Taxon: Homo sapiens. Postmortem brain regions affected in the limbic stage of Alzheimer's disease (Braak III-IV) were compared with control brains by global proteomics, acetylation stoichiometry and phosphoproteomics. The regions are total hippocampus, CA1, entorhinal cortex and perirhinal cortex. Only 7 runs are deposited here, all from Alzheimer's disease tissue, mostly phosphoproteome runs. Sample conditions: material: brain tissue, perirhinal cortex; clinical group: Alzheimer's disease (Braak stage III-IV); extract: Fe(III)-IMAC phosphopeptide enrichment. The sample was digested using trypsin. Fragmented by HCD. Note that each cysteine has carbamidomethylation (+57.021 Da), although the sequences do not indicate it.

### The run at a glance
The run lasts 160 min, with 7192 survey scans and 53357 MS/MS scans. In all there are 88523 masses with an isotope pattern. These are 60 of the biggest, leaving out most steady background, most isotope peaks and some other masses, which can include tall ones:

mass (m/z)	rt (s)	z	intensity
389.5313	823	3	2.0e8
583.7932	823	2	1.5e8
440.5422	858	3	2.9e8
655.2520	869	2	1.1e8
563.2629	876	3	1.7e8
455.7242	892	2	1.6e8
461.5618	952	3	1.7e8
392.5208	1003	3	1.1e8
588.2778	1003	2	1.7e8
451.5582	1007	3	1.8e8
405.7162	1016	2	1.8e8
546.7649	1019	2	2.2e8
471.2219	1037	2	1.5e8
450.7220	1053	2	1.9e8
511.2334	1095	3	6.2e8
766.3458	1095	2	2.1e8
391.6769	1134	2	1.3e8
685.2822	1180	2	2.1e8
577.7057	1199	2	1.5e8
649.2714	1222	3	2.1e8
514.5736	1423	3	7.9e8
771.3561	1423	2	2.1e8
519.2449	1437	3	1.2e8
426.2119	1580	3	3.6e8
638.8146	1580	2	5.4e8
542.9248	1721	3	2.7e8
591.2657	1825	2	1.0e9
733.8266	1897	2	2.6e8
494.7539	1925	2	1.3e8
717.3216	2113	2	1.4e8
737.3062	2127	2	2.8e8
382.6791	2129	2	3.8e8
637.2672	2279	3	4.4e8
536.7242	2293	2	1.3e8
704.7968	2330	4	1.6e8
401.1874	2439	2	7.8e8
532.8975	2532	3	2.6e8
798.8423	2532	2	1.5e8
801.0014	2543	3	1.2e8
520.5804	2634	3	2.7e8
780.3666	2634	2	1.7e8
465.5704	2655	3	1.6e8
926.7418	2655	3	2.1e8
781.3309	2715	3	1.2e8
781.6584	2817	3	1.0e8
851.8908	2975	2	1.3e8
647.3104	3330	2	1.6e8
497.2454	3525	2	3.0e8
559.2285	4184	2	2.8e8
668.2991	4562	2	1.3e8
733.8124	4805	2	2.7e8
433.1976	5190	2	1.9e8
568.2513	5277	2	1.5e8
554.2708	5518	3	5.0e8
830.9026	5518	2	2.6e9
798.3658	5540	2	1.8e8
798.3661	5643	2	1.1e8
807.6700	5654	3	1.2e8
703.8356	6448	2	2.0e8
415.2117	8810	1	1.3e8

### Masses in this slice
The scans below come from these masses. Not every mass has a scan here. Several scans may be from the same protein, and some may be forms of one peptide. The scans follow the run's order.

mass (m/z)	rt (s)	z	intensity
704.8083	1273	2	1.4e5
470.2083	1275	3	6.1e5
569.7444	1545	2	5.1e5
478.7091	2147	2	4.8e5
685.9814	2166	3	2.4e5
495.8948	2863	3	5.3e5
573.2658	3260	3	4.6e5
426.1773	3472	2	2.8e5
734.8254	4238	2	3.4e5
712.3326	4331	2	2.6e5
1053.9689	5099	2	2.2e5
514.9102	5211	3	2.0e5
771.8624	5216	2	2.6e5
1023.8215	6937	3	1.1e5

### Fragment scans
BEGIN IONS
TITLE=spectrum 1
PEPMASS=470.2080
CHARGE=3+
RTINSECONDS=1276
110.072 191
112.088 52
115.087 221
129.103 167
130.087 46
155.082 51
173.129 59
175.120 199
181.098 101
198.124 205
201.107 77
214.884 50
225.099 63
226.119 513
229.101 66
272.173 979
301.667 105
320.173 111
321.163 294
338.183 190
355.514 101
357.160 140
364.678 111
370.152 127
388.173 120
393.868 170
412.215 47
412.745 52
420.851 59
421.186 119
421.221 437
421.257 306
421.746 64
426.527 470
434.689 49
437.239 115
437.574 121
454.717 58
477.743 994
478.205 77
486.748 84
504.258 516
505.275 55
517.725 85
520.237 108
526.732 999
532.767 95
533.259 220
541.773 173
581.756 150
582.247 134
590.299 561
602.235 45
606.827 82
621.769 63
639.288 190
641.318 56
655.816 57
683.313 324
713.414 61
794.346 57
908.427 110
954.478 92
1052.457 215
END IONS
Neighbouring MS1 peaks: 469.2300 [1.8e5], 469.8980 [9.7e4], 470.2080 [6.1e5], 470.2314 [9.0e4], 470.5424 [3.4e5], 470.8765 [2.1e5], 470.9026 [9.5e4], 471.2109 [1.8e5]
Proposed peptides: {"MPQPSSGRES(+79.97)PR": "90%", "MPQPSS(+79.97)GRESPR": "5%"}
Source protein: NADH dehydrogenase [ubiquinone] flavoprotein 3, mitochondrial (NDUFV3, P56181)
Peak assignments for the leading candidate: y1 at 175.120, y2 at 272.173, y7++ at 434.689, y8++ at 478.205, y9 at 1052.457, y9++ at 526.732, y11++ at 639.288, y11+++ at 426.527, b2 at 229.101, b3 at 357.160, y9-H3PO4 at 954.478, y9-H3PO4++ at 477.743, y9-H2O++ at 517.725, y10-H3PO4++ at 541.773, y10-H2O++ at 581.756, y10-NH3++ at 582.247, y11-H3PO4++ at 590.299, b10-H3PO4++ at 520.237, a2 at 201.107, internal PQ-CO at 198.124, internal PQ at 226.119, immonium R-NH3 at 112.088

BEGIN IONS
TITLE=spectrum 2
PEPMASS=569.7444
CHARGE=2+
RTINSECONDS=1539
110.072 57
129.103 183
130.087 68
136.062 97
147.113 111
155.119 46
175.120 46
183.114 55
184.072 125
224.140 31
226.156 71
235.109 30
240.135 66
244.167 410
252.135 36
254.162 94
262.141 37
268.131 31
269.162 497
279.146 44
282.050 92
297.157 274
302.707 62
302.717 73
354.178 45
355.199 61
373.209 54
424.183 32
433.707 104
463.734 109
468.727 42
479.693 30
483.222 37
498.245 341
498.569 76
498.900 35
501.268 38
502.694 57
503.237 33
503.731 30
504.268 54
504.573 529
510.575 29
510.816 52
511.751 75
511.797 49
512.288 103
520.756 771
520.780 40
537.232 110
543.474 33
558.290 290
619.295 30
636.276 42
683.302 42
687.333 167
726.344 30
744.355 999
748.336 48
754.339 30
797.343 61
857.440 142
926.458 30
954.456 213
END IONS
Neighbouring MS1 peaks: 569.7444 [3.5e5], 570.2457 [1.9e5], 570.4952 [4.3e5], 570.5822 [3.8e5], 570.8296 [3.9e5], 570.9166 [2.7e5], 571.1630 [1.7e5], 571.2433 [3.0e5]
Proposed peptides: {"NS(+79.97)LGEGQEPK": "99%"}
Source protein: Rho family-interacting cell polarization regulator 2 (RIPOR2, Q9Y4F9)
Peak assignments: y1 at 147.113, y2 at 244.167, y3 at 373.209, y4 at 501.268, y5 at 558.290, y6 at 687.333, y7 at 744.355, y8 at 857.440, b2 at 282.050, y1-H2O at 129.103, y1-NH3 at 130.087, y2-H2O at 226.156, y3-H2O at 355.199, y7-H2O at 726.344, y9-H3PO4 at 926.458, y9-H3PO4++ at 463.734, b2-H3PO4 at 184.072, b3-H3PO4 at 297.157, b4-H3PO4 at 354.178, b5-H3PO4 at 483.222, b8-H3PO4 at 797.343, prec-H3PO4++ at 520.756

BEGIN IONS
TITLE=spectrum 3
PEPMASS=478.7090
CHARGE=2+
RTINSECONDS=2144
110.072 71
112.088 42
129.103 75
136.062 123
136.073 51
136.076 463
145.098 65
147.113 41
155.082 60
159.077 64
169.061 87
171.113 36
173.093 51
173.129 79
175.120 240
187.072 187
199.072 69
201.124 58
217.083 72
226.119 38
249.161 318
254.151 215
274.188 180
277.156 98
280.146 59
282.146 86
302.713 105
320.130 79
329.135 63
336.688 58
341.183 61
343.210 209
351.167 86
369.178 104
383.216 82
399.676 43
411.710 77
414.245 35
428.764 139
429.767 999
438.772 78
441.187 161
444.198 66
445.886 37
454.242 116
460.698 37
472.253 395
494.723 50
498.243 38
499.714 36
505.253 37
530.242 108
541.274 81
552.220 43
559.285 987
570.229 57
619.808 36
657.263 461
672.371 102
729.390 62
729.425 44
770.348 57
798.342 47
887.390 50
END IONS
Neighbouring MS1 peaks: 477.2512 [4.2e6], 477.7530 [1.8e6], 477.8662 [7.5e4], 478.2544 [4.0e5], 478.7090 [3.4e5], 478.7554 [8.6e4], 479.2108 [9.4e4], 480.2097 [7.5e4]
Proposed peptides: {"EGLSES(+79.97)VR": "99%"}
Source protein: Serine/threonine-protein kinase ULK3 (ULK3, Q6PHR2)
Peak assignments: y1 at 175.120, y2 at 274.188, y3 at 441.187, y4 at 570.229, y5 at 657.263, y5++ at 329.135, y6 at 770.348, b2 at 187.072, y3-H3PO4 at 343.210, y4-H3PO4 at 472.253, y4-H2O at 552.220, y5-H3PO4 at 559.285, y5-H3PO4++ at 280.146, y5-H2O++ at 320.130, y6-H3PO4 at 672.371, y6-H3PO4++ at 336.688, y7-H3PO4 at 729.390, b2-H2O at 169.061, b3-H2O at 282.146, b4-H2O at 369.178, a2 at 159.077, internal GL at 171.113, internal LS-CO at 173.129, internal SE-H2O at 199.072, internal LS at 201.124, internal SE at 217.083, immonium R-NH3 at 112.088

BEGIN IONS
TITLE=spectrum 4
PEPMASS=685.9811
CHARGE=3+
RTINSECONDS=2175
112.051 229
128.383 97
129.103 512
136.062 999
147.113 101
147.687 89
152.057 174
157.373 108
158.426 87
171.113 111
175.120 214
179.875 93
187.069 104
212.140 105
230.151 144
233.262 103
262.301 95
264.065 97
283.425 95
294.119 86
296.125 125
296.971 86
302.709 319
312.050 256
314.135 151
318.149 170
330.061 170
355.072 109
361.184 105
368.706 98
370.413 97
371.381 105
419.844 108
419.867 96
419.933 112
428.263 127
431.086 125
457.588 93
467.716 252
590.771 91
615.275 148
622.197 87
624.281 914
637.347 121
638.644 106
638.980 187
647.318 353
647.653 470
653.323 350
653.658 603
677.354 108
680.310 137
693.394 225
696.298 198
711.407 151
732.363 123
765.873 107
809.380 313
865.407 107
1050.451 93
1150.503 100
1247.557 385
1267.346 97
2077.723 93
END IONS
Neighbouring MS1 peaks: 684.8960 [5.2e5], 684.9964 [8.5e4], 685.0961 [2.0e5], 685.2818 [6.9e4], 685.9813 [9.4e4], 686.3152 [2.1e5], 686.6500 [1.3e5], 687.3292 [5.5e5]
Proposed peptides: {"KTS(+79.97)EGIIPTDSDNEKGER": "95%"}
Source protein: Phosphatidylinositol 3,4,5-trisphosphate-dependent Rac exchanger 2 protein (PREX2, Q70Z35)
Peak assignments: y1 at 175.120, y3 at 361.184, y6 at 732.363, y8++ at 467.716, y10 at 1150.503, y11 at 1247.557, y11++ at 624.281, y14++ at 765.873, b2 at 230.151, b6 at 696.298, b7 at 809.380, y11-H2O++ at 615.275, b2-H2O at 212.140, b7-H3PO4 at 711.407, prec-H3PO4+++ at 653.323, prec-NH3+++ at 680.310, internal PTD-H2O at 296.125, internal PTD at 314.135, prec-H3PO4+++ isotope at 653.658

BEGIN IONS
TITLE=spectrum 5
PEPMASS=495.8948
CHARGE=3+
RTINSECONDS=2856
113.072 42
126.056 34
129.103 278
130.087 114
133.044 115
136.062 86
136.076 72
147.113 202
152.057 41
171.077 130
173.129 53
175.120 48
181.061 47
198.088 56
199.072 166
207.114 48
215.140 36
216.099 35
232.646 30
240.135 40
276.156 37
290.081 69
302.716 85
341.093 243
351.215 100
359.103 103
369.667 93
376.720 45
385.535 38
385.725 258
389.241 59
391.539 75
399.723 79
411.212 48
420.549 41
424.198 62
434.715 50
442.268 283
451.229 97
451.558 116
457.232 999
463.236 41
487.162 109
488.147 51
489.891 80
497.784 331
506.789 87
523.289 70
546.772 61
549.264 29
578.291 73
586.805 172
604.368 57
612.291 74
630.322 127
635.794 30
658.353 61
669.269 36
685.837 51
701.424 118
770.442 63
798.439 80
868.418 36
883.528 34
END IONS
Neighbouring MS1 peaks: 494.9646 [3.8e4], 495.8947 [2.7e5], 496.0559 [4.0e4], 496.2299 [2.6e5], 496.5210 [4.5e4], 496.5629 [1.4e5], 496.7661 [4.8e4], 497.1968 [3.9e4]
Proposed peptides: {"QSCELS(+79.97)PSKLEK": "99%"}
Source protein: Ras GTPase-activating protein 1 (RASA1, P20936)
Peak assignments: y1 at 147.113, y2 at 276.156, y3 at 389.241, y5 at 604.368, y6 at 701.424, y6++ at 351.215, y7 at 868.418, y7++ at 434.715, y10++ at 635.794, y10+++ at 424.198, b2 at 216.099, y1-H2O at 129.103, y1-NH3 at 130.087, y7-H3PO4 at 770.442, y7-H3PO4++ at 385.725, y8-H3PO4 at 883.528, y8-H3PO4++ at 442.268, y9-H3PO4++ at 506.789, y9-H2O++ at 546.772, y10-H3PO4++ at 586.805, y11-H3PO4++ at 630.322, b2-H2O at 198.088, b2-NH3 at 199.072, b3-NH3 at 359.103, b4-H2O at 487.162, b4-NH3 at 488.147, prec-H3PO4+++ at 463.236, prec-H2O+++ at 489.891, immonium C(cam) at 133.044

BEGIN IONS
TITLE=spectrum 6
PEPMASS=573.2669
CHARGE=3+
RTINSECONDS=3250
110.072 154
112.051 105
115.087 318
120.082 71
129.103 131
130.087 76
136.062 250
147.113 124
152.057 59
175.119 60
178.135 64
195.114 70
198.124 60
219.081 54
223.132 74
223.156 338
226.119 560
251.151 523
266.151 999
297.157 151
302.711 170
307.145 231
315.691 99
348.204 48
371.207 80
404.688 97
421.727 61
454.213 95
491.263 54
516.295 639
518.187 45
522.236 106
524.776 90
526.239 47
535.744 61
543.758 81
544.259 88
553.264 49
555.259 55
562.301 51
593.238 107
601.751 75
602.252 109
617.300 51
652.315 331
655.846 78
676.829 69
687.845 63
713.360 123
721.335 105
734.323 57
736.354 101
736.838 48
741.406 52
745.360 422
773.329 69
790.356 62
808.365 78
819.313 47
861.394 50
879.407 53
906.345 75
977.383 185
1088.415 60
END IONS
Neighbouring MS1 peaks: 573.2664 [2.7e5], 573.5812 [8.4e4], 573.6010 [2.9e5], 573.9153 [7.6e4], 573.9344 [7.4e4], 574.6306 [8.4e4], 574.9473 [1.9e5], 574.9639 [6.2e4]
Proposed peptides: {"HIPPAPQASS(+79.97)PTFCK": "98%"}
Source protein: Voltage-gated potassium channel KCNC2 (KCNC2, Q96PR1)
Peak assignments: y1 at 147.113, y2 at 307.145, y3 at 454.213, y4 at 555.259, y5 at 652.315, y6 at 819.313, y7 at 906.345, y8 at 977.383, y10++ at 601.751, y13++ at 734.323, b2 at 251.151, b3 at 348.204, b4++ at 223.132, b5 at 516.295, b7 at 741.406, b7++ at 371.207, y1-H2O at 129.103, y1-NH3 at 130.087, y6-H3PO4 at 721.335, y7-H3PO4 at 808.365, y7-H3PO4++ at 404.688, y8-H3PO4 at 879.407, y9-NH3 at 1088.415, y10-NH3++ at 593.238, a2 at 223.156, internal PP at 195.114, internal PQ-CO at 198.124, internal PQ at 226.119, internal PPA at 266.151, internal APQ at 297.157, internal PPAPQ at 491.263, internal PPAPQA at 562.301, immonium H at 110.072, immonium F at 120.082, y10++ isotope at 602.252

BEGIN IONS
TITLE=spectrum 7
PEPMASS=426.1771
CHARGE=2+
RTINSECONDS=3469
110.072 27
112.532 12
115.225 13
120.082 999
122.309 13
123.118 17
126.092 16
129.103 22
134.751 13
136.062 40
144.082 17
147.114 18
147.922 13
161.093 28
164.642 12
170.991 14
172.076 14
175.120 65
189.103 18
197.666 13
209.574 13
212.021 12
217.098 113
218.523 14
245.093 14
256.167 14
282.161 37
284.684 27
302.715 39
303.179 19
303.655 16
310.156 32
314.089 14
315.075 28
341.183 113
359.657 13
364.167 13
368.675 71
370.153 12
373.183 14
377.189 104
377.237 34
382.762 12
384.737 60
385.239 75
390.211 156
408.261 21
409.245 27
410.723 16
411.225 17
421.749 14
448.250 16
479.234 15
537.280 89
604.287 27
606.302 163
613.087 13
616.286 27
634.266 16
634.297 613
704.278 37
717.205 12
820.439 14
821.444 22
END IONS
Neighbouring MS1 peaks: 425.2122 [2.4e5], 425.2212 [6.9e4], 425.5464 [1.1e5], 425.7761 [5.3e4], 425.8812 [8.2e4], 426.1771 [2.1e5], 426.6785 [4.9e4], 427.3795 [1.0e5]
Proposed peptides: {"S(+79.97)FFASGR": "80%", "FS(+79.97)FASGR": "5%"}
Source protein: Mitochondrial ornithine transporter 1 (SLC25A15, Q9Y619) (or a close relative), if the peptide is right
Peak assignments for the leading candidate: y1 at 175.120, y4 at 390.211, y5 at 537.280, b2 at 315.075, y4-NH3 at 373.183, b2-H3PO4 at 217.098, b3-H3PO4 at 364.167, prec-H3PO4++ at 377.189, immonium F at 120.082

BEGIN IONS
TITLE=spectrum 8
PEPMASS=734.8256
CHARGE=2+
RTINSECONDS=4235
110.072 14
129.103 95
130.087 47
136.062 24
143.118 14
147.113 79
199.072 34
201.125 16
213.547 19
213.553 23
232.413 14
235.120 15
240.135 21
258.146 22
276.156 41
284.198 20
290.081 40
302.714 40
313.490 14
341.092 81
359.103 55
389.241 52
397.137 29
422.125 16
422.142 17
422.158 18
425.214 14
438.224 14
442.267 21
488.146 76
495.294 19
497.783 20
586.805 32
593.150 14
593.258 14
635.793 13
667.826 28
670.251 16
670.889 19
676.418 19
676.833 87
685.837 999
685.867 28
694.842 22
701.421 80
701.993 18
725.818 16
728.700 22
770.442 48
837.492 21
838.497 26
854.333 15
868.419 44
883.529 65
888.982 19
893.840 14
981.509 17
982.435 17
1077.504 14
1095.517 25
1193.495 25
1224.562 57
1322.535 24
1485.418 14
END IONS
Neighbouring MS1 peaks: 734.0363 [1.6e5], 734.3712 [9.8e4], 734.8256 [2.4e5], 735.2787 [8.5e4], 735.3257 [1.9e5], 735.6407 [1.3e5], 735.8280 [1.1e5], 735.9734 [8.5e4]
Compared with scan 5, this peptide measures about 17.03 Da lighter. Shared peaks include scan 5's y1, y2, y3, y6, y7 and y10++. Shifted by that mass: that scan's b2 to 199.072.
Proposed peptides: {"(-17.03)-QSCELS(+79.97)PSKLEK": "99%"}
Source protein: Ras GTPase-activating protein 1 (RASA1, P20936)
Peak assignments: y1 at 147.113, y2 at 276.156, y3 at 389.241, y6 at 701.421, y7 at 868.419, y8 at 981.509, y10++ at 635.793, b2 at 199.072, b3 at 359.103, b4 at 488.146, b10 at 1193.495, b11 at 1322.535, y1-H2O at 129.103, y1-NH3 at 130.087, y2-H2O at 258.146, y7-H3PO4 at 770.442, y8-H3PO4 at 883.529, y8-H3PO4++ at 442.267, y10-H3PO4++ at 586.805, b3-H2O at 341.092, b6-H3PO4 at 670.251, b8-H3PO4 at 854.333, b9-H3PO4 at 982.435, b10-H3PO4 at 1095.517, b11-H3PO4 at 1224.562, prec-H3PO4++ at 685.837, prec-H2O++ at 725.818, internal CE at 290.081

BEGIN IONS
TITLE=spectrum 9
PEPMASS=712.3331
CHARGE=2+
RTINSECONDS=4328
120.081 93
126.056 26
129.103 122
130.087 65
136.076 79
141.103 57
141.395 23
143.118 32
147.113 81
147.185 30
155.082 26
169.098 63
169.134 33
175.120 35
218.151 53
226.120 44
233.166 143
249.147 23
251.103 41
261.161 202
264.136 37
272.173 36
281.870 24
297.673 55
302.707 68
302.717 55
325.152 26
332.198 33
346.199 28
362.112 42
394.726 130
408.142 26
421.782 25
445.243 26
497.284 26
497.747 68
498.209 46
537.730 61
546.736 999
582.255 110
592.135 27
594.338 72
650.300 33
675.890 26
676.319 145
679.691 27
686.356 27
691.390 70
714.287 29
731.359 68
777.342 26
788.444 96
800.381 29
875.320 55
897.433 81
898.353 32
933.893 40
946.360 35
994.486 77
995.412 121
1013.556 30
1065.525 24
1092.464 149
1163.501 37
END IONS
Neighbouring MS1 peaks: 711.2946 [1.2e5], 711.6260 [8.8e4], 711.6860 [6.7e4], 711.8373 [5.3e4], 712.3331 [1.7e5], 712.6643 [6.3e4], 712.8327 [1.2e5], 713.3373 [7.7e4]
Proposed peptides: {"LFAPPS(+79.97)PETGEAK": "99%"}
Source protein: PR domain zinc finger protein 8 (PRDM8, Q9NQV8)
Peak assignments: y1 at 147.113, y2 at 218.151, y7 at 731.359, y8 at 898.353, y9 at 995.412, y9++ at 498.209, y10 at 1092.464, y10++ at 546.736, y11 at 1163.501, y11++ at 582.255, b2 at 261.161, b3 at 332.198, y1-H2O at 129.103, y1-NH3 at 130.087, y8-H3PO4 at 800.381, y9-H3PO4 at 897.433, y10-H3PO4 at 994.486, y10-H3PO4++ at 497.747, y10-H2O++ at 537.730, y11-H3PO4 at 1065.525, a2 at 233.166, internal AP-CO at 141.103, internal AP at 169.098, internal PPS(+79.97) at 362.112, immonium F at 120.081

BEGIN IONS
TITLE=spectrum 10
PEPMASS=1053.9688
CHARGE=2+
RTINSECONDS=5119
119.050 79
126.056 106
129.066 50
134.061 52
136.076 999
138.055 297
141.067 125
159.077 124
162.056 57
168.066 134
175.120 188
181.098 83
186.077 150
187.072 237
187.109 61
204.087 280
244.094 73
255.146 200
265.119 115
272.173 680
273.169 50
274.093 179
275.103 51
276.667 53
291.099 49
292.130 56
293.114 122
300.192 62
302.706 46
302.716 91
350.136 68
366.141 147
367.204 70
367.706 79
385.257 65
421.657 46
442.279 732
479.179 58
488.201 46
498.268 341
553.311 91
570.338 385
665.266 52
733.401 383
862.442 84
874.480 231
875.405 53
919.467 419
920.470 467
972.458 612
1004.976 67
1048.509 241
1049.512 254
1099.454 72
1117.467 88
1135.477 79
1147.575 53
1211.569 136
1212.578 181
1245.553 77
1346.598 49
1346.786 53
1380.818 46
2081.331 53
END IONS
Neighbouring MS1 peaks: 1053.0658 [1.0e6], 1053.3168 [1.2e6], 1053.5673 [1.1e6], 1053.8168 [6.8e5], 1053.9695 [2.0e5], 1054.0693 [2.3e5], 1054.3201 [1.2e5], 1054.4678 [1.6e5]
Proposed peptides: {"SVLSGDDSTGSEPPLS(+79.97)PPER": "85%"}
Source protein: Voltage-gated potassium channel KCNC2 (KCNC2, Q96PR1)
Peak assignments: y1 at 175.120, y4 at 498.268, y5 at 665.266, y7 at 875.405, y8 at 972.458, y11 at 1245.553, y12 at 1346.598, b2 at 187.109, b3 at 300.192, b12 at 1135.477, y8-H3PO4 at 874.480, y11-H3PO4 at 1147.575, b12-H2O at 1117.467, prec-H3PO4++ at 1004.976

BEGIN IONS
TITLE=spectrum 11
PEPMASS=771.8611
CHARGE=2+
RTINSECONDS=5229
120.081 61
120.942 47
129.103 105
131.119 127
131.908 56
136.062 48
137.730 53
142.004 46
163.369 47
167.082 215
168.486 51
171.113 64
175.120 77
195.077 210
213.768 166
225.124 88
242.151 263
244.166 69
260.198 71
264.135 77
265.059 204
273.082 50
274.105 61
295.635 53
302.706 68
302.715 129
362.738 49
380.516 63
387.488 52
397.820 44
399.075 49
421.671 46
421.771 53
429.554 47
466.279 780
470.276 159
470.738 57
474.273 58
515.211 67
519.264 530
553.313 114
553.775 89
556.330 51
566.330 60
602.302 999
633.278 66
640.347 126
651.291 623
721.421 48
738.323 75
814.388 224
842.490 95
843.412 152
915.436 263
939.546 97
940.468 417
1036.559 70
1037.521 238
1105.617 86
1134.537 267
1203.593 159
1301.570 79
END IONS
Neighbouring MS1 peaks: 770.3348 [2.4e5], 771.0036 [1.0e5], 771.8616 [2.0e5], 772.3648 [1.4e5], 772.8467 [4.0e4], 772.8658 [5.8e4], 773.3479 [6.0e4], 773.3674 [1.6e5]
Proposed peptides: {"LQPS(+79.97)PPPLS(+79.97)PPPR": "99%"}
Source protein: Voltage-gated potassium channel KCNC2 (KCNC2, Q96PR1)
Peak assignments: y1 at 175.120, y4 at 466.279, y5 at 633.278, y7 at 843.412, y8 at 940.468, y8++ at 470.738, y9 at 1037.521, y9++ at 519.264, y11 at 1301.570, y11++ at 651.291, b2 at 242.151, y8-H3PO4 at 842.490, y9-H3PO4 at 939.546, y9-H3PO4++ at 470.276, y10-H3PO4++ at 553.775, y11-H3PO4 at 1203.593, y11-H3PO4++ at 602.302, b2-NH3 at 225.124, internal PS(+79.97) at 265.059

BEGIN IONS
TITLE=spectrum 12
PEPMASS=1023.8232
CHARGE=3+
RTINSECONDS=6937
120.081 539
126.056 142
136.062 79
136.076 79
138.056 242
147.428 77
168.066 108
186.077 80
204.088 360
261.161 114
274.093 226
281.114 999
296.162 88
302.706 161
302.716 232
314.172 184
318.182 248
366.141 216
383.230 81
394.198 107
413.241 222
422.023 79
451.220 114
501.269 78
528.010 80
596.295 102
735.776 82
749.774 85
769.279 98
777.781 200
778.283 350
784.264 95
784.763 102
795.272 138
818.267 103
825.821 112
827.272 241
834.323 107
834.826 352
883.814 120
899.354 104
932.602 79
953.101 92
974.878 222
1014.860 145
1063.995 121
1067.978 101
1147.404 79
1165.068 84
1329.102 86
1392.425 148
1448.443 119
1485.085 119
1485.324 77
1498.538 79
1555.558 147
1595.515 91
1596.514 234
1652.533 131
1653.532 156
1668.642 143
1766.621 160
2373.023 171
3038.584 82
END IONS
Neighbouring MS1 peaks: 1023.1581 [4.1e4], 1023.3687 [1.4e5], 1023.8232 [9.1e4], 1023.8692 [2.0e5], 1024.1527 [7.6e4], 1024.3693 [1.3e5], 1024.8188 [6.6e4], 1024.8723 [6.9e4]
Proposed peptides: not identified

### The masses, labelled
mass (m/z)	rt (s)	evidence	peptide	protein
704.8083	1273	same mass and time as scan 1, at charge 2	MPQPSSGRES(+79.97)PR (site uncertain)	NDUFV3
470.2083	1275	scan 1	MPQPSSGRES(+79.97)PR (site uncertain)	NDUFV3
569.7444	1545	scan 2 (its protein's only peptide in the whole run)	NS(+79.97)LGEGQEPK	RIPOR2 (rests on one peptide)
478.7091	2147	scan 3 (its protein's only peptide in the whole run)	EGLSES(+79.97)VR	ULK3 (rests on one peptide)
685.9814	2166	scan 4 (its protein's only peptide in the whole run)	KTS(+79.97)EGIIPTDSDNEKGER	PREX2 (rests on one peptide)
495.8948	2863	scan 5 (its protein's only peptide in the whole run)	QSCELS(+79.97)PSKLEK	RASA1 (rests on one peptide)
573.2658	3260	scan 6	HIPPAPQASS(+79.97)PTFCK	KCNC2
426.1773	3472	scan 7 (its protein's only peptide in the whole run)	S(+79.97)FFASGR (uncertain)	SLC25A15 (or a close relative), if the peptide is right (rests on one peptide)
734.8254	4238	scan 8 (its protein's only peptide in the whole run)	(-17.03)-QSCELS(+79.97)PSKLEK	RASA1 (rests on one peptide)
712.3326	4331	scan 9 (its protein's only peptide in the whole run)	LFAPPS(+79.97)PETGEAK	PRDM8 (rests on one peptide)
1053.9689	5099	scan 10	SVLSGDDSTGSEPPLS(+79.97)PPER	KCNC2
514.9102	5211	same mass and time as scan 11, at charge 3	LQPS(+79.97)PPPLS(+79.97)PPPR	KCNC2
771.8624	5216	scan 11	LQPS(+79.97)PPPLS(+79.97)PPPR	KCNC2
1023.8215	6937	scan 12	unknown	-

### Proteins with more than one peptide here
- Scans 6, 10 and 11: 3 peptides of Voltage-gated potassium channel KCNC2 (KCNC2, Q96PR1). These scans cover residues 54-66, 496-510 and 538-557 of its 638 residues.